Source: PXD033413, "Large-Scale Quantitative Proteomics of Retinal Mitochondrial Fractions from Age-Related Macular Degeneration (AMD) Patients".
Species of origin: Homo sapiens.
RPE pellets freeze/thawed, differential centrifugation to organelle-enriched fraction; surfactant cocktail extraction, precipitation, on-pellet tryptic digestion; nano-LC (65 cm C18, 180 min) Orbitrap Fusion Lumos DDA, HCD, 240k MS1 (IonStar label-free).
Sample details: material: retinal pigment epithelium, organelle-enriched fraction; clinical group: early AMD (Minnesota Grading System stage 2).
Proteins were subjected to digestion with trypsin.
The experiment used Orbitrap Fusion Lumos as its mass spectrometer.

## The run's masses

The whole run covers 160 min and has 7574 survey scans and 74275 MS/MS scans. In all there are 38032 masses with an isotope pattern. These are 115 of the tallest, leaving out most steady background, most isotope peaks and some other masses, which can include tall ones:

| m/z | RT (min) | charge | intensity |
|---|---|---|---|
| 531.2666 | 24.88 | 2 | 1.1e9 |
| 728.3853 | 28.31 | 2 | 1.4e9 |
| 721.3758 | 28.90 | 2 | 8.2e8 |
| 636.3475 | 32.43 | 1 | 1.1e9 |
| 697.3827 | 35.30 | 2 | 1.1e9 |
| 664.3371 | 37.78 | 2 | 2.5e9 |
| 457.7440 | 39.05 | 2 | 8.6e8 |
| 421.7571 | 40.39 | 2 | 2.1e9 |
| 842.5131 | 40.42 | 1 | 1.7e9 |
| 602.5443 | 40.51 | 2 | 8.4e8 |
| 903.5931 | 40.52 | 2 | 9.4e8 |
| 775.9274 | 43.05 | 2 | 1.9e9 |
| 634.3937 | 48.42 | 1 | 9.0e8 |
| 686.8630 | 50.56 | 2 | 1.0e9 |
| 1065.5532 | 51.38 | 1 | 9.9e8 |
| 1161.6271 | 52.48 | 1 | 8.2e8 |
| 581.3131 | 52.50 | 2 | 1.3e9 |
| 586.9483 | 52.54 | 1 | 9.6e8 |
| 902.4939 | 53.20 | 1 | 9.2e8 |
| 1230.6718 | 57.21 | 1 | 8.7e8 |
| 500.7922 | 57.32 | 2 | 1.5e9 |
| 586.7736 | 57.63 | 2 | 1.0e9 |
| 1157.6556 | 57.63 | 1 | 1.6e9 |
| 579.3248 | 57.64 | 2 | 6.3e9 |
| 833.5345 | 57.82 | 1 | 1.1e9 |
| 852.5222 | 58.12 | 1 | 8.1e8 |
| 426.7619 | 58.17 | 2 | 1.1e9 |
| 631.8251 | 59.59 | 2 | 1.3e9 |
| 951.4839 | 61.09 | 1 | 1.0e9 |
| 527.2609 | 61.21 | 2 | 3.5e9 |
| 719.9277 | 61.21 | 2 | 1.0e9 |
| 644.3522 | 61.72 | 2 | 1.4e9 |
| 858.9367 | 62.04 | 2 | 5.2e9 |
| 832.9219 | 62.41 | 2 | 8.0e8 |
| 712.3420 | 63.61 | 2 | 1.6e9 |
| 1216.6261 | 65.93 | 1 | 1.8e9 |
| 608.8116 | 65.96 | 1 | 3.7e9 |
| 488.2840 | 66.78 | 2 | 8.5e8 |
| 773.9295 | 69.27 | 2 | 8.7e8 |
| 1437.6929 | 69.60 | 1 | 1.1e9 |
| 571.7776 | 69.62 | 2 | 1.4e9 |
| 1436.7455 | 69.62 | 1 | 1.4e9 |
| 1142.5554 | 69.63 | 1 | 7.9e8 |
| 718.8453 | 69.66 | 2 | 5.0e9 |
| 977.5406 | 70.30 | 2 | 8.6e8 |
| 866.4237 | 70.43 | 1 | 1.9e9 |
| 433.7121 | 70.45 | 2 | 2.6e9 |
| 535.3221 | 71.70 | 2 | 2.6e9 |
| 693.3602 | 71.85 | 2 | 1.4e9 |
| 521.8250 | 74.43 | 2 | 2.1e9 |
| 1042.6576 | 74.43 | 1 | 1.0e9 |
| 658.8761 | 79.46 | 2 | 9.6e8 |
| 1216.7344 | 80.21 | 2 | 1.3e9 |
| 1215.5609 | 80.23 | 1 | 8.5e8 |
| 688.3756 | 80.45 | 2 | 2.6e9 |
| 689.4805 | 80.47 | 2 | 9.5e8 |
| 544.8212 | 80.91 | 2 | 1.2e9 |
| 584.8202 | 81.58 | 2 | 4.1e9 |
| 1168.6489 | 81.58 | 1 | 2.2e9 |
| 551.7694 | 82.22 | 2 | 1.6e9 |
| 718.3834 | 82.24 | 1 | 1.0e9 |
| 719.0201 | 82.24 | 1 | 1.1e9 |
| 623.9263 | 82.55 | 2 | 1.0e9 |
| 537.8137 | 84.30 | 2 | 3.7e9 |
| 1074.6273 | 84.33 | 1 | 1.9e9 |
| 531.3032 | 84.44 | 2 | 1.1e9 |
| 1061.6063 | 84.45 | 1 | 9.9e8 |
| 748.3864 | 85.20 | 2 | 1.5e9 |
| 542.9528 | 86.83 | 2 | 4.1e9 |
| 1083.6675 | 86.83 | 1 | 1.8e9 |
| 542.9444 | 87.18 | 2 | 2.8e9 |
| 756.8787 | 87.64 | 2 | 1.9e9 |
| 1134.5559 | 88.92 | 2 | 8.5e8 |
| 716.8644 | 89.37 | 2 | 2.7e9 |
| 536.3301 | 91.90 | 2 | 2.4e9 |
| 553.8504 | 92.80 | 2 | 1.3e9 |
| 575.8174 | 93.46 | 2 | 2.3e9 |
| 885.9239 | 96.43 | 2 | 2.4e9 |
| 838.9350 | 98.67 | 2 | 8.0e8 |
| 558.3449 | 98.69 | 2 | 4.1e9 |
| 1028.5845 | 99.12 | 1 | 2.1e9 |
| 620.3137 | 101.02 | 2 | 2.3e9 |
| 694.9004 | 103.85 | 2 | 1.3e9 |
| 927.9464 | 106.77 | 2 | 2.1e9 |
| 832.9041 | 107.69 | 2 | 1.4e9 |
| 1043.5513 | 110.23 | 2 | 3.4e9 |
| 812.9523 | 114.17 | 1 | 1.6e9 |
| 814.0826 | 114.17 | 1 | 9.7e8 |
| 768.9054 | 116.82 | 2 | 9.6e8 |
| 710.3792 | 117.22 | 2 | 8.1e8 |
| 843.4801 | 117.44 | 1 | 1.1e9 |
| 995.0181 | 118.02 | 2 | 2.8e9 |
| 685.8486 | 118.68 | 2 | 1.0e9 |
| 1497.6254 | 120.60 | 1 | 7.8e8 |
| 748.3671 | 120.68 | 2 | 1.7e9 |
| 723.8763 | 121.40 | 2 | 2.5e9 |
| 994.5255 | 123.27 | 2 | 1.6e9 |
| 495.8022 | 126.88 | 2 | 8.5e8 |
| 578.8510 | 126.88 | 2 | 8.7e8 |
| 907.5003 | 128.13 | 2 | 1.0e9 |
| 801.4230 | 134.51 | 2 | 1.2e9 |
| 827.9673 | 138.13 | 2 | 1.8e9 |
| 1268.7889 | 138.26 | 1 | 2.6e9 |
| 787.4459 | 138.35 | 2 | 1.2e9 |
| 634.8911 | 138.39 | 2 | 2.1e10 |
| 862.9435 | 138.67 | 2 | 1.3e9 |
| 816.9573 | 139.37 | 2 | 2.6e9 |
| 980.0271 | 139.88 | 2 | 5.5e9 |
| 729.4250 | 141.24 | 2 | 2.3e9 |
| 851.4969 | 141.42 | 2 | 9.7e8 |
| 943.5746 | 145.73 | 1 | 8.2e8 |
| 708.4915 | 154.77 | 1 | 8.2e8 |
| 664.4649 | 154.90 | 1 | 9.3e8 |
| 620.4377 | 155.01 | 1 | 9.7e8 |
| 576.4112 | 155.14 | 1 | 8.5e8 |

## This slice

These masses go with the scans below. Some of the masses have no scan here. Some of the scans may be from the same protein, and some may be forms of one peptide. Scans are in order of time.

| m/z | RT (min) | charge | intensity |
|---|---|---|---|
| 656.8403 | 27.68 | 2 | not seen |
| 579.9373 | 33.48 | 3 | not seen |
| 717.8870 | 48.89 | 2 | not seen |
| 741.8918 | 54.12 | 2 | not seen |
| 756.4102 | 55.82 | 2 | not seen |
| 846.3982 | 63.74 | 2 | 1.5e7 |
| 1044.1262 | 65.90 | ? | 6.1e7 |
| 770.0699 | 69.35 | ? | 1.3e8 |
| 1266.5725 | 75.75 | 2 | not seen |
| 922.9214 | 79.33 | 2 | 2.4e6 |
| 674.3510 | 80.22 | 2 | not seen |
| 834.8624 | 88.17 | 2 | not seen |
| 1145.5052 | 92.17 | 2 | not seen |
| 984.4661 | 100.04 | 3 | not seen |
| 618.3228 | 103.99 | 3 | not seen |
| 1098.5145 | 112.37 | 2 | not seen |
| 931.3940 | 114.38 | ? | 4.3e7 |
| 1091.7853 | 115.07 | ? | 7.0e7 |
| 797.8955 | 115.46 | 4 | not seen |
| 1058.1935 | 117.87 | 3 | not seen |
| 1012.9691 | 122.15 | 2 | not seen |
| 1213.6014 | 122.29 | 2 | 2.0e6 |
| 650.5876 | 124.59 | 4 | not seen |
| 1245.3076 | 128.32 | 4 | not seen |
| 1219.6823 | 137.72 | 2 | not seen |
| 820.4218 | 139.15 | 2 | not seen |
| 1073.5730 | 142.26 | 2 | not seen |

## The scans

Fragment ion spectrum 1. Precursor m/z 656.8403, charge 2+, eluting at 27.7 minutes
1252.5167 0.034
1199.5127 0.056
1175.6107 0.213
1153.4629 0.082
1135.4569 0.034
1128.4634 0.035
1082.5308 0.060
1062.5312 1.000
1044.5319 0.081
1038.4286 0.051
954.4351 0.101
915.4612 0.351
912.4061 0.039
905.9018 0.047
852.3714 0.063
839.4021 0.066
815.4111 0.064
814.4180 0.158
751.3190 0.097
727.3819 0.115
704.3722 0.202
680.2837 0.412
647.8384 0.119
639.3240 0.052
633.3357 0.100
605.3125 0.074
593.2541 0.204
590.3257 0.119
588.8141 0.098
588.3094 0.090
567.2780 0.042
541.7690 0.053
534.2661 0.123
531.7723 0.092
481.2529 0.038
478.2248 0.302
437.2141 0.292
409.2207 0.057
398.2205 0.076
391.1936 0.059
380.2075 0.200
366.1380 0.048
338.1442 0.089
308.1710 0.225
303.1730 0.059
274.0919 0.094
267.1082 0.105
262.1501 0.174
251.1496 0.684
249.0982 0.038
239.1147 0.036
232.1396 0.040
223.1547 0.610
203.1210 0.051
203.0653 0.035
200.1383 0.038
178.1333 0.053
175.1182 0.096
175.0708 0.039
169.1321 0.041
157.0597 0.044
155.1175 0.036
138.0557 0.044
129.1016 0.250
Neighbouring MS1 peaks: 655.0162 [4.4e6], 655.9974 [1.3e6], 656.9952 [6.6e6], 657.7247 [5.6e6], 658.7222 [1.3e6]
Fragment annotation: y1 175.1182, a2 223.1547, y2 232.1396, b2 251.1496, b3-H2O 380.2075, b3 398.2205, b4-H2O 481.2529, y10 2+ 531.7723, y11 2+ 588.3094, y11 2+ iso1 588.8141, y6 590.3257, parent-H2O 2+ 647.8384, y7 727.3819, y8 814.4180, y9 915.4612, y10 1062.5312, y11 1175.6107
Best candidate: HLFTSHSTGIGR, 0.99

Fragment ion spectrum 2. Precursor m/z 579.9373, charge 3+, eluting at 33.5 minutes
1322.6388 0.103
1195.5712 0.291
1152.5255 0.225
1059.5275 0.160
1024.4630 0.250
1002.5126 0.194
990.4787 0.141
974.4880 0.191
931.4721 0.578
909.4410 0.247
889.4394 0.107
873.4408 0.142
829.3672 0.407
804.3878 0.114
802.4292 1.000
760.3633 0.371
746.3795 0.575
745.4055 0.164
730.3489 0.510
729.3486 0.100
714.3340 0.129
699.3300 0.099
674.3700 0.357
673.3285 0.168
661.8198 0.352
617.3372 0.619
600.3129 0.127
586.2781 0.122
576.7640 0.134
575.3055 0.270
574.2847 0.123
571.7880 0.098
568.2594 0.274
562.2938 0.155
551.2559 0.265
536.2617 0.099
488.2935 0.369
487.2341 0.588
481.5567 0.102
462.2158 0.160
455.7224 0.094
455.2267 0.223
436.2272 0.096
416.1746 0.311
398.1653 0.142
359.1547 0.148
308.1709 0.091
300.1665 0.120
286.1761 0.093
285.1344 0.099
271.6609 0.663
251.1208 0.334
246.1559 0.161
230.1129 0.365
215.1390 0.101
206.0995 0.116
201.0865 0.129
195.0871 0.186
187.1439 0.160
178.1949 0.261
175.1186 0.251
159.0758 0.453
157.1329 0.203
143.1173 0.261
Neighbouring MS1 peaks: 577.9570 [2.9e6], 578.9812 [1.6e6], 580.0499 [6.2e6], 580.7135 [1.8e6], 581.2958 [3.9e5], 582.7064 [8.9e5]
Fragment annotation: y1 175.1186, y2 246.1559, a2 251.1208, y5-H2O 2+ 300.1665, internal HGI 308.1709, b3-H2O 398.1653, b3 416.1746, internal HGIQ 436.2272, y7 2+ 455.2267, y12 3+ 487.2341, y4 488.2935, y13 3+ 536.2617, y9 2+ 576.7640, b5 586.2781, y5-NH3 600.3129, y5 617.3372, y11 2+ 661.8198, b6 714.3340, y6-NH3 729.3486, y12 2+ 730.3489, y6 746.3795, b7 829.3672, y7 909.4410, y8 1024.4630, y9 1152.5255, y11 1322.6388
Best candidate: MFHGIQDYEENKAR, 0.99
Likely also present: TGAEGAVLDEAK/2 at m/z 580.79, with b2 159.0758, b3 230.1129, b4 359.1547, y4 462.2158, y5 575.3055, y6 674.3700, y7 745.4055, y8 802.4292, y9 931.4721, y10 1002.5126, y11 1059.5275

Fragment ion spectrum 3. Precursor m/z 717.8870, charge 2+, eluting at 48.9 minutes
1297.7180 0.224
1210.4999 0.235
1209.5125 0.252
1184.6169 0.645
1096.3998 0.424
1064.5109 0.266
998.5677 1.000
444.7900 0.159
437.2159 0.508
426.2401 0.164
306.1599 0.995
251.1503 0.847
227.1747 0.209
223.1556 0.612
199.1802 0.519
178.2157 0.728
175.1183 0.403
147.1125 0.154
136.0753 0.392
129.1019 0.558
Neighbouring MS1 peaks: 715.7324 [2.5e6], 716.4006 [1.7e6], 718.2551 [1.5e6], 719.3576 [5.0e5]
Fragment annotation: y1 175.1183, a2 223.1556, b2 251.1503, b4 437.2159, y10 998.5677, y12 1184.6169, y13 1297.7180
Best candidate: HLGEPPSALGLSTR, 0.90

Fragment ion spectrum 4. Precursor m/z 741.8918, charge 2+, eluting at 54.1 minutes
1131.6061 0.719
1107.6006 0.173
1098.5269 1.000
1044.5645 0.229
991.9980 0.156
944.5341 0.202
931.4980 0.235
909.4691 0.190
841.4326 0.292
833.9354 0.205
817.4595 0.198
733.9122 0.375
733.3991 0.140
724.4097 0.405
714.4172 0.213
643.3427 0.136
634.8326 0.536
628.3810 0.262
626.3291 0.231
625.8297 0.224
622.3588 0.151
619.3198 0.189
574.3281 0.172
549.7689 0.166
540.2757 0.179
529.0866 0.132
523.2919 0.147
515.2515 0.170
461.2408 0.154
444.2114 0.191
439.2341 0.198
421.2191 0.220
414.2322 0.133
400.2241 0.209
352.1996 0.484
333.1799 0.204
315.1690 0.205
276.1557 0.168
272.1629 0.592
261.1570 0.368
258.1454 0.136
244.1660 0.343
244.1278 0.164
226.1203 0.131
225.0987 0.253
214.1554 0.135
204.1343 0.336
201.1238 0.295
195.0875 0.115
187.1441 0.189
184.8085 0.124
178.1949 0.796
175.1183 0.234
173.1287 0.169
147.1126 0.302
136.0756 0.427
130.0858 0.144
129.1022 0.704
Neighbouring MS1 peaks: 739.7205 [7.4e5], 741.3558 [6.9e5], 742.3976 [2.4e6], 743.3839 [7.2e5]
Fragment annotation: y1-H2O 129.1022, y1-NH3 130.0858, y1 147.1126, a2 187.1441, y2 204.1343, y3-H2O 315.1690, y3 333.1799, b3 352.1996, y7-NH3 2+ 400.2241, b4-H2O 421.2191, b4 439.2341, y4-NH3 444.2114, y4 461.2408, y5 574.3281, y11-H2O 2+ 625.8297, y11-NH3 2+ 626.3291, y11 2+ 634.8326, parent-NH3 2+ 733.3991, b8 909.4691, y8 931.4980, y9 1044.5645, y10 1131.6061
Best candidate: TLHSIDLEIQEGK, 0.99

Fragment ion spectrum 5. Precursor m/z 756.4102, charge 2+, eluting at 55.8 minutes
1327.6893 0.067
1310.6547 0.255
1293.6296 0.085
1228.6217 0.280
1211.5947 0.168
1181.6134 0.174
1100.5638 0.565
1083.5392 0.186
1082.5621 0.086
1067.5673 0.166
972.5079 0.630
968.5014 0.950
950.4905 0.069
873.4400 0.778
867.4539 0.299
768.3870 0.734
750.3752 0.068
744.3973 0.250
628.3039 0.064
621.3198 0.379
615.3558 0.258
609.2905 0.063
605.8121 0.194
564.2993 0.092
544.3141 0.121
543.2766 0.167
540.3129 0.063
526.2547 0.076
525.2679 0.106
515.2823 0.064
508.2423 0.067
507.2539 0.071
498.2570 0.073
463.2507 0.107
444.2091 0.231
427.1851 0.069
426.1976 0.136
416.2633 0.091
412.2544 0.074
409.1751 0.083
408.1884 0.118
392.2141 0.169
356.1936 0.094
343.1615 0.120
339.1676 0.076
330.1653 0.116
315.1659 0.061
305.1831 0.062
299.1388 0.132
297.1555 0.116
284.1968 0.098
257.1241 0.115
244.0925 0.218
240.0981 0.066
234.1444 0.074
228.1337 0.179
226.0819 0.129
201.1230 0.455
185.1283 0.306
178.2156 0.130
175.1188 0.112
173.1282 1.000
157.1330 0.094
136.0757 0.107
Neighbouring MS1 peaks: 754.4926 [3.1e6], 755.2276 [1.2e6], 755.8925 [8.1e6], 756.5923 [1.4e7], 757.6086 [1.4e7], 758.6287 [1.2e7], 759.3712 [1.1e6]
Fragment annotation: a2 157.1330, y1 175.1188, b2 185.1283, internal VQ 228.1337, internal QQ 257.1241, b3 284.1968, internal VQQ 356.1936, b4 412.2544, y3 416.2633, b5 540.3129, y4 544.3141, y10-H2O 2+ 605.8121, y5 615.3558, y6 744.3973, y7 873.4400, b9-H2O 950.4905, b9 968.5014, y8 972.5079, y9-H2O 1082.5621, y9-NH3 1083.5392, y9 1100.5638, y10-NH3 1211.5947, y10 1228.6217, y11-NH3 1310.6547, y11 1327.6893
Best candidate: LAVQQVEEAQQLR, 0.99

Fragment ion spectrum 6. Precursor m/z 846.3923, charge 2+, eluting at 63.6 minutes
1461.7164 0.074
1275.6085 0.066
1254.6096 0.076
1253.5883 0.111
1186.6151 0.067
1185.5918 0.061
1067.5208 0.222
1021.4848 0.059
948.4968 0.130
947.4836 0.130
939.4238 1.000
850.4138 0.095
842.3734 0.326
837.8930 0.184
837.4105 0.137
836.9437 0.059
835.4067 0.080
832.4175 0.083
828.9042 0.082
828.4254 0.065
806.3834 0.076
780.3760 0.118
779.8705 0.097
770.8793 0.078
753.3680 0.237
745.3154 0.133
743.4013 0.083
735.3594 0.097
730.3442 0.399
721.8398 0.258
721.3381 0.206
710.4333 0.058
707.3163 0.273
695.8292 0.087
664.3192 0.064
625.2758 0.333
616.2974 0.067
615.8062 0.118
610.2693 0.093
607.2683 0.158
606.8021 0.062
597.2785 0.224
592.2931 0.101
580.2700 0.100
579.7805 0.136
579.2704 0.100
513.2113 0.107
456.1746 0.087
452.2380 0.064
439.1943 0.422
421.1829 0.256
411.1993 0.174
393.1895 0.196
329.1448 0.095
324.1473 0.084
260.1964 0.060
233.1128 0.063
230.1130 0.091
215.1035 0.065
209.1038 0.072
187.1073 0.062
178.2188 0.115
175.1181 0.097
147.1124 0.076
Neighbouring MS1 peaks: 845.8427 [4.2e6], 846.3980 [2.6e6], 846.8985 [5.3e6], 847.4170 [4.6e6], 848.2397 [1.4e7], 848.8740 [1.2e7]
Fragment annotation: internal AH 209.1038, y2-H2O 215.1035, y2 233.1128, internal HW 324.1473, internal NDV 329.1448, a4 411.1993, b4-H2O 421.1829, b4 439.1943, internal HWK 452.2380, internal PWND 513.2113, a5 597.2785, b10-H2O 2+ 606.8021, b5-H2O 607.2683, b10 2+ 615.8062, b5 625.2758, b11-NH3 2+ 664.3192, y11 2+ 695.8292, internal PPPWND 707.3163, b12-H2O 2+ 721.3381, b12-NH3 2+ 721.8398, b12 2+ 730.3442, b6-H2O 735.3594, y6 745.3154, b6 753.3680, b13-H2O 2+ 770.8793, b13 2+ 779.8705, b13 2+ iso1 780.3760, b7-H2O 832.4175, parent-NH3 2+ 837.8930, y7 842.3734, b7 850.4138, y8 939.4238, b8 947.4836, y9 1067.5208, y10 1253.5883, y12 1461.7164
Best candidate: ETAHWKPPPWNDVD, 0.99

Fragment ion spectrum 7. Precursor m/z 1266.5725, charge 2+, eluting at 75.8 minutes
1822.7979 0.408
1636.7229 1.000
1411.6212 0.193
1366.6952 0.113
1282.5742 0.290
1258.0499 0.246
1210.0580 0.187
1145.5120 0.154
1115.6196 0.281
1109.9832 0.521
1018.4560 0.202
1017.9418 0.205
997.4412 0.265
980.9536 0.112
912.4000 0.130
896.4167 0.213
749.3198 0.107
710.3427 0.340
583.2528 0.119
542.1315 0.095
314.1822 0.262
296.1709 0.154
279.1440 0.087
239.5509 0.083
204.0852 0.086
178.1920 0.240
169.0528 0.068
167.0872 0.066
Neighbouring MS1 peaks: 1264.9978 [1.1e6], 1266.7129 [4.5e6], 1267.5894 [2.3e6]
Fragment annotation: b3-H2O 296.1709, b3 314.1822, internal PSPDW 583.2528, b7 710.3427, y6 749.3198, b8 896.4167, y8 997.4412, y17 2+ 1017.9418, y19 2+ 1109.9832, y20 2+ 1145.5120, parent-NH3 2+ 1258.0499, y11 1282.5742, y12 1411.6212, y14 1636.7229, y15 1822.7979
Best candidate: NKAPSPDWPQEGEVTFENAEMR, 0.90

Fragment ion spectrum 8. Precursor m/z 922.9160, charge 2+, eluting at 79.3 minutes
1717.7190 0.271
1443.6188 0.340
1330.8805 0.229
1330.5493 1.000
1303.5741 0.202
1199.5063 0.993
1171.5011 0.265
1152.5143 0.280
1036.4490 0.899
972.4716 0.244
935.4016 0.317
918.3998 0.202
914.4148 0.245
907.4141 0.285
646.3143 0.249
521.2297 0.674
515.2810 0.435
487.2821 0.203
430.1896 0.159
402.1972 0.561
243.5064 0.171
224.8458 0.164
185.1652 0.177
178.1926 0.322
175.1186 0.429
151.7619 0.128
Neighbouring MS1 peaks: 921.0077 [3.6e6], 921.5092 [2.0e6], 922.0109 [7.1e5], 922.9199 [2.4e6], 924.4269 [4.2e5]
Fragment annotation: y1 175.1186, b4 402.1972, b5 515.2810, y3 521.2297, y7 935.4016, y8 1036.4490, y9 1199.5063, y10 1330.5493
Best candidate: KGTDIMYTGT[+27.9949]LDC[+57.0215]WR, 0.60; alternatively KGTDIMYT[+27.9949]GTLDC[+57.0215]WR, 0.25; alternatively anything else, 0.15
The site of the modification is ambiguous.

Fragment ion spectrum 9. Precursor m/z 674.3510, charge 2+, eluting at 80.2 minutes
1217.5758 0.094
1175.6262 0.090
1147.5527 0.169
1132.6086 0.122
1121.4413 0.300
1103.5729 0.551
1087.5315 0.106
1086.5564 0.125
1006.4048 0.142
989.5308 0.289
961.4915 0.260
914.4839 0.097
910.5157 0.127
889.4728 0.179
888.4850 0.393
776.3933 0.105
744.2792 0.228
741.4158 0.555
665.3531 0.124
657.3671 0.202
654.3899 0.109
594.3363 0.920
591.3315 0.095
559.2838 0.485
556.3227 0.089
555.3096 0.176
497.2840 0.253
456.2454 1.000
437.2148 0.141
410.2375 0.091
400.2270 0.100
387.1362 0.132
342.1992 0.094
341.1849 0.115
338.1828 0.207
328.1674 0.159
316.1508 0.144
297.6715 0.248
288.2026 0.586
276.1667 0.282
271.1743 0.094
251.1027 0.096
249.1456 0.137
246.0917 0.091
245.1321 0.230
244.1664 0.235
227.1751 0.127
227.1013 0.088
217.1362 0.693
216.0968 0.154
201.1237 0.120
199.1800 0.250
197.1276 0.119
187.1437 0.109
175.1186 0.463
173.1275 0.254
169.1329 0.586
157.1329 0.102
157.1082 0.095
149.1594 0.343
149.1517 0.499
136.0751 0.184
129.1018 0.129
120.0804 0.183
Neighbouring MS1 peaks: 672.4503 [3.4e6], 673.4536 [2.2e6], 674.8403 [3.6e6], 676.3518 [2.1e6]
Fragment annotation: Imm-F 120.0804, y1-H2O 129.1018, a2 217.1362, y2 244.1664, b2 245.1321, y3-H2O 341.1849, y4 456.2454, y5 555.3096, y6 654.3899, parent-H2O 2+ 665.3531, y7 741.4158, y8 888.4850, y10-NH3 1086.5564, y10 1103.5729, y11-NH3 1217.5758
Best candidate: IMNTFSVVPS[+27.9949]PK, 0.90

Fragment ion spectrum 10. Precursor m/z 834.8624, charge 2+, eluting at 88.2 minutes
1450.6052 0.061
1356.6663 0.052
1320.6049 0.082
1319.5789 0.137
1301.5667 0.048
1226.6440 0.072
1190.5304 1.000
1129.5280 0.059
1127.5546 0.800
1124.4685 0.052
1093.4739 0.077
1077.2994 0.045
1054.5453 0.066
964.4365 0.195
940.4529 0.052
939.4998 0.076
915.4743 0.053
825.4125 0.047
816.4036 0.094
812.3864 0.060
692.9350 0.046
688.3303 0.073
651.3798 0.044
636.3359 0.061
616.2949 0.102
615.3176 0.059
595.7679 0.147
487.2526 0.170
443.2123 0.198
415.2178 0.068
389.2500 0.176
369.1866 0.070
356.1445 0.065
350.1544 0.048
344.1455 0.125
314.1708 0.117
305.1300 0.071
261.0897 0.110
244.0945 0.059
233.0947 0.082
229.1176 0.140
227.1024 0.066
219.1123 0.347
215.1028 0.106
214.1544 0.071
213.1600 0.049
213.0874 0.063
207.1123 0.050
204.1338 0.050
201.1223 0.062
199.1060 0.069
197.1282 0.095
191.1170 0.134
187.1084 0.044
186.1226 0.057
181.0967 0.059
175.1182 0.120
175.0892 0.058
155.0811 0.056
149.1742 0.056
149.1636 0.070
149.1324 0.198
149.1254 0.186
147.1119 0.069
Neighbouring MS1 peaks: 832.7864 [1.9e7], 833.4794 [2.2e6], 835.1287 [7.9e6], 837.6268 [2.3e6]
Fragment annotation: y1 175.1182, a2 191.1170, b2 219.1123, b3 350.1544, internal EPE 356.1445, y3 389.2500, y4-NH3 487.2526, y10 2+ 595.7679, y6 688.3303, y8 964.4365, y9 1093.4739, y10 1190.5304, y11-H2O 1301.5667, y11 1319.5789, y12 1450.6052
Best candidate: FAMEPEEFD[-18.0106]SDTLR, 0.40; alternatively FAMEPEEFDSD[-18.0106]TLR, 0.35; alternatively FAMEPEEFDS[-18.0106]DTLR, 0.10
The site of the modification is ambiguous.

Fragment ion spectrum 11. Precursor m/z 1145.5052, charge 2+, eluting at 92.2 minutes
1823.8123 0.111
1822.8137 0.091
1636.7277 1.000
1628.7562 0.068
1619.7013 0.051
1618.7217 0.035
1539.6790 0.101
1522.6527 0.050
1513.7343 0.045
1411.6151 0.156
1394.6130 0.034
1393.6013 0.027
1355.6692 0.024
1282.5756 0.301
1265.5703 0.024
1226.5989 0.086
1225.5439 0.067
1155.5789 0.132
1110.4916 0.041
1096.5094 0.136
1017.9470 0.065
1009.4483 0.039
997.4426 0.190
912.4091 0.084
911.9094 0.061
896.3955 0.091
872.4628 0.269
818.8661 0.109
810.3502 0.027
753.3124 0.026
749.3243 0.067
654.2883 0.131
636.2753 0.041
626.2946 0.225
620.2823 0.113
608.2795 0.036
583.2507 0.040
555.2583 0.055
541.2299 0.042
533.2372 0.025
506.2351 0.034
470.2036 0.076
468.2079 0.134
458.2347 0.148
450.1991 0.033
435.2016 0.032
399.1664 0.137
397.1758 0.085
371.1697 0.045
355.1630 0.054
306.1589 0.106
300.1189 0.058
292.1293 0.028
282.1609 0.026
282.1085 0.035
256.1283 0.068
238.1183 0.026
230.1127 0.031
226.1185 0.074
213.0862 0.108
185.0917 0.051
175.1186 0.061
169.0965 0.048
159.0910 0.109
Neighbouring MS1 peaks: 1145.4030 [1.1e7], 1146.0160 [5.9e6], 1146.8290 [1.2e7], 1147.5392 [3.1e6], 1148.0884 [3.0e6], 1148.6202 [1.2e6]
Against scan 7, this peptide measures about 242.13 Da lighter. Recurring here: scan 7's y6, y8, y11, y12, y14, y15 and y17 2+. Shifted by that mass: scan 7's b7 to 468.2079 (b5 here), b8 to 654.2883 (b6 here).
Fragment annotation: Imm-W 159.0910, b2 169.0965, y1 175.1186, internal PS 185.0917, internal PD 213.0862, internal PQ 226.1185, b3-H2O 238.1183, b3 256.1283, internal SPD-H2O 282.1085, internal SPD 300.1189, y2 306.1589, internal PQE 355.1630, internal PDW 399.1664, y3 435.2016, b5-H2O 450.1991, b5 468.2079, y4 506.2351, internal PSPDW 583.2507, y5 620.2823, a6 626.2946, b6-H2O 636.2753, b6 654.2883, y6 749.3243, y14-NH3 2+ 810.3502, y14 2+ 818.8661, y7 896.3955, y15 2+ 911.9094, y15 2+ iso1 912.4091, y8 997.4426, y17 2+ 1017.9470, y9 1096.5094, y10 1225.5439, y11 1282.5756, y12-H2O 1393.6013, b13 1394.6130, y12 1411.6151, y13-NH3 1522.6527, y13 1539.6790, y14-H2O 1618.7217, y14-NH3 1619.7013, y14 1636.7277, y15 1822.8137, y15 iso1 1823.8123
Best candidate: APSPDWPQEGEVTFENAEMR, 0.99

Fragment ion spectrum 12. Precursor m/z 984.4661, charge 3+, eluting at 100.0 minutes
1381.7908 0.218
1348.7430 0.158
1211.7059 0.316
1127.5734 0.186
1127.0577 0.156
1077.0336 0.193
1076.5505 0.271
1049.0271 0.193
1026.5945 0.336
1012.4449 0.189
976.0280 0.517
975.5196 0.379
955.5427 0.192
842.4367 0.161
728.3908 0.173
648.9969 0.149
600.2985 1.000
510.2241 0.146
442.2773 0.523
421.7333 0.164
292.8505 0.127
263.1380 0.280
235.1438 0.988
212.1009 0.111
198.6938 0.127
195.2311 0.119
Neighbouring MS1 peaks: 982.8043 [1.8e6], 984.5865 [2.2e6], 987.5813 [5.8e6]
Fragment annotation: internal PN 212.1009, a2 235.1438, b2 263.1380, y6 600.2985, y7 728.3908, y8 842.4367, y20 2+ 1076.5505, y21 2+ 1127.0577
Best candidate: YVEC[+57.0215]FTGPNIMAMHTMLINKPPDSGK, 0.60; alternatively anything else, 0.40

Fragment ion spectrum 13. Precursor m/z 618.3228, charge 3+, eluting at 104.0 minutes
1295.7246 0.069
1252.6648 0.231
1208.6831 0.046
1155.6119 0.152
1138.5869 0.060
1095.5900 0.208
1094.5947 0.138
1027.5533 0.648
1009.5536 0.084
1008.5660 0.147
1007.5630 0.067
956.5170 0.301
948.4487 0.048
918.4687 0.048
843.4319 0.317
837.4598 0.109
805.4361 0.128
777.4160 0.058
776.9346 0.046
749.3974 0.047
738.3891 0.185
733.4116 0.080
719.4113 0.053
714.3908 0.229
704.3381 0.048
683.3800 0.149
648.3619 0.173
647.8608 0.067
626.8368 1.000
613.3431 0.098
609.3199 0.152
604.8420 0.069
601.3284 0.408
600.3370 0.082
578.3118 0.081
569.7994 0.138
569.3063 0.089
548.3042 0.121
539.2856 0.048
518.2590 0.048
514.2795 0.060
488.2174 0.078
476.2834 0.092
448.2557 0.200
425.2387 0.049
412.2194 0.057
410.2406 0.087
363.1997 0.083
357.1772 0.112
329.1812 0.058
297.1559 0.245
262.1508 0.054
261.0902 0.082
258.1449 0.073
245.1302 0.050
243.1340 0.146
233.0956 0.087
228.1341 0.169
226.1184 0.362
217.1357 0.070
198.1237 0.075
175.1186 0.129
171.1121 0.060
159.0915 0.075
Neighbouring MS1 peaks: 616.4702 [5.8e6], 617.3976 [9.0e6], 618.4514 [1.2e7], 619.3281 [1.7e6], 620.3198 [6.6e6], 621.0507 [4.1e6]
Fragment annotation: internal GL 171.1121, y1 175.1186, internal PQ-CO 198.1237, internal ML-CO 217.1357, internal PQ 226.1184, b3 228.1341, internal EM-CO 233.0956, internal LE 243.1340, internal ML 245.1302, internal EM 261.0902, y2 262.1508, internal PQA 297.1559, a4 329.1812, b4 357.1772, y3 363.1997, internal LPQA 410.2406, y4 476.2834, b5 488.2174, y9 2+ 514.2795, internal PQALE 539.2856, y10-H2O 2+ 569.3063, y10-NH3 2+ 569.7994, y10 2+ 578.3118, y5 613.3431, y11 2+ 626.8368, y12 2+ 683.3800, y6 714.3908, y7 843.4319, y8 956.5170, y9 1027.5533, y10-NH3 1138.5869, y10 1155.6119, y11 1252.6648
Best candidate: GGLEMLPQALETHLTSR, 0.99
Likely also present: AGLGSGLSLSGLVHPELSR/3 at m/z 617.34, with y5 601.3284, y6 738.3891, y7 837.4598, y9 1007.5630, y10 1094.5947

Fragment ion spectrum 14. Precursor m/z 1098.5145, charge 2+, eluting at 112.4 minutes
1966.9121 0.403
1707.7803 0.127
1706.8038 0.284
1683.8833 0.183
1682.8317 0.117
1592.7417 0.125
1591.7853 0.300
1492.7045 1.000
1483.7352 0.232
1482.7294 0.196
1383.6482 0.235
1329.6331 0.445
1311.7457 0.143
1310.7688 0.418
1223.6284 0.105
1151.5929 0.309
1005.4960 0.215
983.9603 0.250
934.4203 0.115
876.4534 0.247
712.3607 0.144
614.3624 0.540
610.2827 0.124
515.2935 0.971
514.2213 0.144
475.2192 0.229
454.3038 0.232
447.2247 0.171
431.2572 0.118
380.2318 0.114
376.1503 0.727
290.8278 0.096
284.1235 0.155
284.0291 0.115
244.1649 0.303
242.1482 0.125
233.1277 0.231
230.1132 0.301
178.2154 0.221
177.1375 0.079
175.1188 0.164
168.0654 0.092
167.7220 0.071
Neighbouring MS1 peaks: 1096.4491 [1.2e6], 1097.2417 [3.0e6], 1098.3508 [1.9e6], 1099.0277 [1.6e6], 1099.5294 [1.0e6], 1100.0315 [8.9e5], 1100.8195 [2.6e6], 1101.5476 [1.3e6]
Fragment annotation: y1 175.1188, b2 230.1132, internal PYD 376.1503, internal PYDV 475.2192, y5 515.2935, y6 614.3624, y7-NH3 712.3607, y8 876.4534, y17 2+ 983.9603, y9 1005.4960, y12 1329.6331, y13 1492.7045, y14 1591.7853, y15 1706.8038, y17 1966.9121
Best candidate: TQPYDVYD[-18.0106]QVEFDVPVGSR, 0.85; alternatively anything else, 0.15

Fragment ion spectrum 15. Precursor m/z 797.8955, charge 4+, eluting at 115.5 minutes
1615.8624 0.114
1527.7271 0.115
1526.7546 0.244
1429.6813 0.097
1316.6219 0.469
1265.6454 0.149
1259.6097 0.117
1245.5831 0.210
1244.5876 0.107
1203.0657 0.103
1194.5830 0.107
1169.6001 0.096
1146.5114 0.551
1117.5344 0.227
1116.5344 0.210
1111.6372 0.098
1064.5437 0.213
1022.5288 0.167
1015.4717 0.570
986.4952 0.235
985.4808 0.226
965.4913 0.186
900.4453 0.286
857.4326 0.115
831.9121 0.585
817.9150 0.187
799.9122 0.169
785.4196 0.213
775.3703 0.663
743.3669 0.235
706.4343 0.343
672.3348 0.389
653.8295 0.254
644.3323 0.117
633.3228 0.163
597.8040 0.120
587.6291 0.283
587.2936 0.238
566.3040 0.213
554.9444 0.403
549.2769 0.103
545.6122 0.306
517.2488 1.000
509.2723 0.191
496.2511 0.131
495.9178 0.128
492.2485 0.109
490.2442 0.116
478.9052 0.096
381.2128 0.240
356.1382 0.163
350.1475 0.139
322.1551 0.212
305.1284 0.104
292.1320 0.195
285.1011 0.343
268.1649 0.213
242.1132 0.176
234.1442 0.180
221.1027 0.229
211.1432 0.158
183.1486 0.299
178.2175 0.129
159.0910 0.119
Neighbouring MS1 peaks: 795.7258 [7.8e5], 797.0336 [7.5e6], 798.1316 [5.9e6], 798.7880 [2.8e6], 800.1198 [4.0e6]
Fragment annotation: internal LP-CO 183.1486, internal LP 211.1432, b2-CH4SO 221.1027, y2 234.1442, internal PLG 268.1649, b2 285.1011, b3 356.1382, y3 381.2128, b13 3+ 478.9052, y4-NH3 492.2485, y4 509.2723, b14 3+ 517.2488, b15 3+ 554.9444, b16 3+ 587.2936, b16 3+ iso1 587.6291, b12 2+ 653.8295, y5 672.3348, b14 2+ 775.3703, y6 785.4196, b15 2+ 831.9121, y7 900.4453, b18 2+ 965.4913, y8 1015.4717, y9 1146.5114, y11 1316.6219, y13 1526.7546
Best candidate: M[+15.9949]HAAYIRPGGVHQDLPLGLMDDIYQFSK, 0.99

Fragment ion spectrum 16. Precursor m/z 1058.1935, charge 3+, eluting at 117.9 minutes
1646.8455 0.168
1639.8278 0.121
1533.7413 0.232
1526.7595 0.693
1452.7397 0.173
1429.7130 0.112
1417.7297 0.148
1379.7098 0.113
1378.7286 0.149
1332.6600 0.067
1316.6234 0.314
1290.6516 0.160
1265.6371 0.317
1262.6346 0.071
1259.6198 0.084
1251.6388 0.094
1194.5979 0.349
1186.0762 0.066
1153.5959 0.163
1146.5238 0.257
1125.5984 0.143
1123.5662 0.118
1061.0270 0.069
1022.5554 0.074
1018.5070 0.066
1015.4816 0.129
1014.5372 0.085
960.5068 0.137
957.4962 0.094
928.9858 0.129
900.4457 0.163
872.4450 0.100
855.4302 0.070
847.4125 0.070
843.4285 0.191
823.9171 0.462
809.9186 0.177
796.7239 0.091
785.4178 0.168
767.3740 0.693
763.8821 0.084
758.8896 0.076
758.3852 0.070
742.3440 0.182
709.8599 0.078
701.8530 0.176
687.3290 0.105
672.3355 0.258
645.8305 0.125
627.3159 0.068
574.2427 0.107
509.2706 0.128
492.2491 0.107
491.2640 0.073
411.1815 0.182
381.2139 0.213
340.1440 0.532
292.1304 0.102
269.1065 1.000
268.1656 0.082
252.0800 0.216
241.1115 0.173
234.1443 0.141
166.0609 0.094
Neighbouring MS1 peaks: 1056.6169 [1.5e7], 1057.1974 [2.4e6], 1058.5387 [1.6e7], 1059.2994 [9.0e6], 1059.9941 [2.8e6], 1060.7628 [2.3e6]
Compared with scan 15, the neutral mass is about 15.99 Da lighter. The peaks in common include scan 15's y4, y5, y6, y7, y8, y9, y11 and y13. Moved by the same mass, divided by the ion's charge: scan 15's b2 to 269.1065, b3 to 340.1440, b12 2+ to 645.8305, b14 2+ to 767.3740, b15 2+ to 823.9171.
Fragment annotation: y2 234.1443, a2 241.1115, internal PLG 268.1656, b2 269.1065, internal YQ 292.1304, b3 340.1440, y3 381.2139, b4 411.1815, y4-H2O 491.2640, y4-NH3 492.2491, y4 509.2706, b5 574.2427, internal PLGLMD 627.3159, b12 2+ 645.8305, y5 672.3355, b6 687.3290, b13 2+ 709.8599, y13 2+ 763.8821, b14 2+ 767.3740, y6 785.4178, b15 2+ 823.9171, b7 843.4285, b16 2+ 872.4450, y7 900.4457, b17 2+ 928.9858, b18 2+ 957.4962, y8 1015.4816, a11 1125.5984, y9 1146.5238, b11 1153.5959, b22-NH3 2+ 1186.0762, b12 1290.6516, y11 1316.6234, b24 2+ 1332.6600, y12 1429.7130, y26 2+ 1452.7397, y13 1526.7595, b14 1533.7413, y14 1639.8278
Best candidate: MHAAYIRPGGVHQDLPLGLMDDIYQFSK, 0.99

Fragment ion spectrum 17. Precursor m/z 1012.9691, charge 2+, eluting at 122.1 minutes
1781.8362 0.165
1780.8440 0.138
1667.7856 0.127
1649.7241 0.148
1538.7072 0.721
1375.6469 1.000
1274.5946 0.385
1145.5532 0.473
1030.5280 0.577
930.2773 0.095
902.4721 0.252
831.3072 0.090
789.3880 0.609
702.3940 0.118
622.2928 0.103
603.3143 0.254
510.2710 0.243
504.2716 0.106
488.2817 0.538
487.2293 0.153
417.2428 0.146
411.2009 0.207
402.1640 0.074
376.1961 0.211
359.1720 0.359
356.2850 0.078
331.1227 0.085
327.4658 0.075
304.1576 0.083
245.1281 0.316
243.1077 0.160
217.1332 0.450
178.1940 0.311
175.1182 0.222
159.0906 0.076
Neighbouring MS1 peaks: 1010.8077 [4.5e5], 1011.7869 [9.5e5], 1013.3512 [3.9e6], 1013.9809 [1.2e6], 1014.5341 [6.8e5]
Fragment annotation: Imm-W 159.0906, y1 175.1182, a2 217.1332, internal NQ 243.1077, b2 245.1281, y2 304.1576, b3 359.1720, y3 417.2428, b4 487.2293, y4 488.2817, y5 603.3143, y6 789.3880, y7 902.4721, y8 1030.5280, y9 1145.5532, y10 1274.5946, y11 1375.6469, y12 1538.7072, y13-NH3 1649.7241
Best candidate: PFNQYTEDQIWDALER, 0.99

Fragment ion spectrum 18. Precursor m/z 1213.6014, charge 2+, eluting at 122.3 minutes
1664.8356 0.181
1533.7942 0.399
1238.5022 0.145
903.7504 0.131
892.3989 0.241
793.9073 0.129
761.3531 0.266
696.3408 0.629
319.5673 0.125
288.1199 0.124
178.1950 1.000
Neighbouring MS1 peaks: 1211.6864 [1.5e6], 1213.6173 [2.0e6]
Fragment annotation: internal ESA 288.1199, y6 696.3408, b6 761.3531, b7 892.3989, y14 1533.7942, y15 1664.8356
Best candidate: FYAEHLMPTLQGLLDPESAHR at M+1, 0.60; alternatively anything else, 0.40

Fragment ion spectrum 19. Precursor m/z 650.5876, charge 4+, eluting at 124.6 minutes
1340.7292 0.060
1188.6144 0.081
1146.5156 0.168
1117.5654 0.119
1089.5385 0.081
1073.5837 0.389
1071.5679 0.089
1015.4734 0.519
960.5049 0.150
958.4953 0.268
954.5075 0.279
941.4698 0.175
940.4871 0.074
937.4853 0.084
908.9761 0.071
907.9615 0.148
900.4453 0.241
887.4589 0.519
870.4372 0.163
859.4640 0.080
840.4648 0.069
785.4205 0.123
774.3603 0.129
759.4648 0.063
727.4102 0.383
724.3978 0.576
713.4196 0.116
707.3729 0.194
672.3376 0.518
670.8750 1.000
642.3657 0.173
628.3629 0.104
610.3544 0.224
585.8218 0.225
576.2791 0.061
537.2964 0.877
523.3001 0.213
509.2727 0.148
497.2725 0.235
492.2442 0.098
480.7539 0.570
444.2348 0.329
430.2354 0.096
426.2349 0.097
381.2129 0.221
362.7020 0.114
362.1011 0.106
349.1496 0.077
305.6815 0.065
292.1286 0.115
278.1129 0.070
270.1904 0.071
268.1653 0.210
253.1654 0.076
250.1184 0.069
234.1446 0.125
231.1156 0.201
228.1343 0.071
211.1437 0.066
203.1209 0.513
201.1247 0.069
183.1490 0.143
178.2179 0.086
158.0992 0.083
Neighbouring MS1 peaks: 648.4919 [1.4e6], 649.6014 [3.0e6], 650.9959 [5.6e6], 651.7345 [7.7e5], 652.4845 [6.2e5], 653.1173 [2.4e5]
Relative to scan 16, this peptide measures about 573.24 Da lighter. Recurring here: that scan's y2, y3, y4, y5, y6, y7, y8 and y9. Moved by the same mass, divided by the ion's charge: scan 16's b7 to 270.1904 (b2 here), b14 to 960.5049 (b9 here), b14 2+ to 480.7539 (b9 2+ here), b15 2+ to 537.2964 (b10 2+ here), b16 2+ to 585.8218 (b11 2+ here).
Fragment annotation: internal LP-CO 183.1490, internal LP 211.1437, y2 234.1446, b2-NH3 253.1654, internal PLG 268.1653, b2 270.1904, internal YQ 292.1286, internal MDD 362.1011, y3 381.2129, b9 2+ 480.7539, y4-NH3 492.2442, y4 509.2727, b10 2+ 537.2964, b11 2+ 585.8218, b12 2+ 642.3657, b13 2+ 670.8750, y5 672.3376, b14 2+ 727.4102, y6 785.4205, y7 900.4453, b17 2+ 907.9615, b9 960.5049, y8 1015.4734, b10 1073.5837, y9 1146.5156, b13 1340.7292
Best candidate: IRPGGVHQDLPLGLMDDIYQFSK, 0.99

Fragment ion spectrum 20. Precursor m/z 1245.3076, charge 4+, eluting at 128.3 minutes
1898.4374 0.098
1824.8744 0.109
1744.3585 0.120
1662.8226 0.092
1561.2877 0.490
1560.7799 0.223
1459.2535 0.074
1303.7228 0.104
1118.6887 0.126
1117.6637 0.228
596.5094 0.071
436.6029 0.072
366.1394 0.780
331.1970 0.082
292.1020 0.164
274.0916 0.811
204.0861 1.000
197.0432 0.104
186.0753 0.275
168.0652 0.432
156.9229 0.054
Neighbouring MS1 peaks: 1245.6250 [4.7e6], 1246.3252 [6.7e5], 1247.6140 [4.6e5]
Fragment annotation: nothing assigned
Best candidate: no reliable match

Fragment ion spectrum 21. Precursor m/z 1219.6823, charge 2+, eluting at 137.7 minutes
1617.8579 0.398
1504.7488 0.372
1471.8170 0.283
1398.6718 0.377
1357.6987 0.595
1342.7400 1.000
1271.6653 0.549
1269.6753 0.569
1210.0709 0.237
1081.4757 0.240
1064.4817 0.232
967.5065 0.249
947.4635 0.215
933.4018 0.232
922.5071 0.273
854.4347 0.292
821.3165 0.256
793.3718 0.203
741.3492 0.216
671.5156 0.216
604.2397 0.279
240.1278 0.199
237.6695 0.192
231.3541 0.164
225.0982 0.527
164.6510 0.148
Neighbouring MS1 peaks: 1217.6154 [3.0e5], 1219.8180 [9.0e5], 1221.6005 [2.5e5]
Fragment annotation: b6 741.3492, b7 854.4347, b8 967.5065, y14 1342.7400
Best candidate: HVEVFELLKPPSGGLGFSVVGLR at M+1, 0.55; alternatively anything else, 0.45

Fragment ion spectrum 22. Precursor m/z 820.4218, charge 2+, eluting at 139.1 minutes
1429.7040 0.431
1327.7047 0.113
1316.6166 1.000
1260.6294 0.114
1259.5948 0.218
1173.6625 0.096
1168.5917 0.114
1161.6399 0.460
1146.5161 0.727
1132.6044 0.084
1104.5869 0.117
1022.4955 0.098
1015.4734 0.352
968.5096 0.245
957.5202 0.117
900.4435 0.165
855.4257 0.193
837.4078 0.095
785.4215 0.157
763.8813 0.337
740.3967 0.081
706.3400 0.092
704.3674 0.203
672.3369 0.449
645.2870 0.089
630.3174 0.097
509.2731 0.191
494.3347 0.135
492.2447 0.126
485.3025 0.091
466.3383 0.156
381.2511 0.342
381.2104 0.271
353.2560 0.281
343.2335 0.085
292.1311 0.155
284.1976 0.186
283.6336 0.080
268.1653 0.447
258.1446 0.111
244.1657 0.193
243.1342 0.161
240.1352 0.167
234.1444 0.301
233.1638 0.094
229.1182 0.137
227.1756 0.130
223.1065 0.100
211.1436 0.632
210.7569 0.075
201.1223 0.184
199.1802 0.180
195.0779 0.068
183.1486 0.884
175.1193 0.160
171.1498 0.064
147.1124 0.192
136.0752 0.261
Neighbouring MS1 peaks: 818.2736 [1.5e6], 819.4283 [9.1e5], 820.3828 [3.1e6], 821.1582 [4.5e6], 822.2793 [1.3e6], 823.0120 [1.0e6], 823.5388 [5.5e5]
Relative to scan 19, the neutral mass is about 959.49 Da lighter. Recurring here: that scan's y2, y3, y4, y5, y6, y7, y8 and y9.
Fragment annotation: Imm-Y 136.0752, y1 147.1124, a2 183.1486, internal DI-CO 201.1223, b2 211.1436, internal DI 229.1182, y2 234.1444, internal PLG 268.1653, internal LGL 284.1976, internal YQ 292.1311, a4 353.2560, y3 381.2104, b4 381.2511, a5 466.3383, y4-NH3 492.2447, b5 494.3347, y4 509.2731, y5 672.3369, y12-H2O 2+ 706.3400, b7 740.3967, y13 2+ 763.8813, y6 785.4215, b8-H2O 837.4078, b8 855.4257, y7 900.4435, b9 968.5096, y8 1015.4734, y9 1146.5161, y10 1259.5948, y11 1316.6166, y12 1429.7040
Best candidate: LPLGLMDDIYQFSK, 0.99

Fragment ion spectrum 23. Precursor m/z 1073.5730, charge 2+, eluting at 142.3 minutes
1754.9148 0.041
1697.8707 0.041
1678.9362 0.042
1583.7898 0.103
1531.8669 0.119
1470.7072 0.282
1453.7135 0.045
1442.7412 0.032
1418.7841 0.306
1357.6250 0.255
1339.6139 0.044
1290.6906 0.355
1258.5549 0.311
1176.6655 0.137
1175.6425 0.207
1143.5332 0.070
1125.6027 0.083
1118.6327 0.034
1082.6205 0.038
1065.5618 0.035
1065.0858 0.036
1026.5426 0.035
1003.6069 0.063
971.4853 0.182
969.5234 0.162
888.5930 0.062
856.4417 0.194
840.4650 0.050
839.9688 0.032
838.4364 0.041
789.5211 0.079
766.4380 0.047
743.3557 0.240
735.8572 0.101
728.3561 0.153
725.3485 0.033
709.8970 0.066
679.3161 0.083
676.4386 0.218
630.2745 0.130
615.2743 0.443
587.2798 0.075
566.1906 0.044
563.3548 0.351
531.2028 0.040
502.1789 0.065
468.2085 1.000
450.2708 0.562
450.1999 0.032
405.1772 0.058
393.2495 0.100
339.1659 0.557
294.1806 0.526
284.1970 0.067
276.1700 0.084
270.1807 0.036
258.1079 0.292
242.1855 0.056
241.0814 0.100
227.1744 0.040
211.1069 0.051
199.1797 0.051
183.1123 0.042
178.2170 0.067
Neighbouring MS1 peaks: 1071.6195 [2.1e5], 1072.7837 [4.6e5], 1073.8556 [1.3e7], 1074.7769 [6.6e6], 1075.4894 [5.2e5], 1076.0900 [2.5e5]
Fragment annotation: a2 183.1123, internal II-CO 199.1797, b2 211.1069, internal II 227.1744, internal LK 242.1855, internal QE 258.1079, internal IGV 270.1807, y2-H2O 276.1700, internal IIG 284.1970, y2 294.1806, b3 339.1659, y3 393.2495, internal QEF 405.1772, b4-H2O 450.1999, y4 450.2708, b4 468.2085, y5 563.3548, a5 587.2798, b5 615.2743, y6 676.4386, b12 2+ 679.3161, y13 2+ 709.8970, b6 728.3561, b13 2+ 735.8572, y14 2+ 766.4380, y7 789.5211, b7-H2O 838.4364, y15 2+ 839.9688, y15 2+ iso1 840.4650, y8 888.5930, b8 971.4853, y9 1003.6069, y10 1118.6327, b10 1143.5332, b11 1258.5549, y12 1290.6906, b12-H2O 1339.6139, b12 1357.6250, y13 1418.7841, b13 1470.7072, y14 1531.8669, b14 1583.7898, y15 1678.9362
Best candidate: [-17.0265]-QVQEFLKDGDDVIIIGVFK, 0.99

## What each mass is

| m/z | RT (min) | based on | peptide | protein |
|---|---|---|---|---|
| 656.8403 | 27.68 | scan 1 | HLFTSHSTGIGR | EPHX4 |
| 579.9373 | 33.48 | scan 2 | MFHGIQDYEENKAR | PHYH |
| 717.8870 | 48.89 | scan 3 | HLGEPPSALGLSTR | TMEM94 |
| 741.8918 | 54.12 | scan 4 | TLHSIDLEIQEGK | ABCC5 |
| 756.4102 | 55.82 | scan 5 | LAVQQVEEAQQLR | GOLIM4 |
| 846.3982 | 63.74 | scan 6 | ETAHWKPPPWNDVD | NDUFS2 |
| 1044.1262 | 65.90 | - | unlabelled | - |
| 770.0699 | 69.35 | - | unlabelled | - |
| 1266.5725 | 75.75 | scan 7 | NKAPSPDWPQEGEVTFENAEMR | ABCC5 |
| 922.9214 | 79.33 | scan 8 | KGTDIMYTGT[+27.9949]LDC[+57.0215]WR (site uncertain) | SLC25A5 |
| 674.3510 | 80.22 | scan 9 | IMNTFSVVPS[+27.9949]PK | TUBB4B (or a close relative) |
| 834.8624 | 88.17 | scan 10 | FAMEPEEFD[-18.0106]SDTLR (site uncertain) | PDIA4 |
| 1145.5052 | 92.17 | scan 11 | APSPDWPQEGEVTFENAEMR | ABCC5 |
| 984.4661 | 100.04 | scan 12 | YVEC[+57.0215]FTGPNIMAMHTMLINKPPDSGK (uncertain) | PHYH, if the peptide is right |
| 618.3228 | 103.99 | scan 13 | GGLEMLPQALETHLTSR | PPOX |
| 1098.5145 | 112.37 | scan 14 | TQPYDVYD[-18.0106]QVEFDVPVGSR | NDUFS2 |
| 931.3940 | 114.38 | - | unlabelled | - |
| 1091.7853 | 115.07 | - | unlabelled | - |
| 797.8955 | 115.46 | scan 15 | M[+15.9949]HAAYIRPGGVHQDLPLGLMDDIYQFSK | NDUFS2 |
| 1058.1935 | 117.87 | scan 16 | MHAAYIRPGGVHQDLPLGLMDDIYQFSK | NDUFS2 |
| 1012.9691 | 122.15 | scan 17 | PFNQYTEDQIWDALER | ABCC5 |
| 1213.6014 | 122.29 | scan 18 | FYAEHLMPTLQGLLDPESAHR at M+1 (uncertain) | DHODH, if the peptide is right |
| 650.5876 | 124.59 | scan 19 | IRPGGVHQDLPLGLMDDIYQFSK | NDUFS2 |
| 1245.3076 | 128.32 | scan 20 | unlabelled | - |
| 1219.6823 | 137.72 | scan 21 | HVEVFELLKPPSGGLGFSVVGLR at M+1 (uncertain) | MPDZ, if the peptide is right |
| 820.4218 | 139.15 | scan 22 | LPLGLMDDIYQFSK | NDUFS2 |
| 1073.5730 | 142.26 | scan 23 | [-17.0265]-QVQEFLKDGDDVIIIGVFK | PDIA4 |

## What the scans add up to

- Scans 4, 7, 11 and 17: 4 peptides of ATP-binding cassette sub-family C member 5 (ABCC5, O15440). These scans cover residues 577-589, 1180-1201 and 1290-1305 of its 1437 residues.
- Scans 6, 14, 15, 16, 19 and 22: 5 peptides of NADH dehydrogenase [ubiquinone] iron-sulfur protein 2, mitochondrial (NDUFS2, O75306). These scans cover residues 57-70, 222-249 and 305-323 of its 463 residues.
- Scans 10 and 23: 2 peptides of Protein disulfide-isomerase A4 (PDIA4, P13667). These scans cover residues 295-313 and 486-499 of its 645 residues.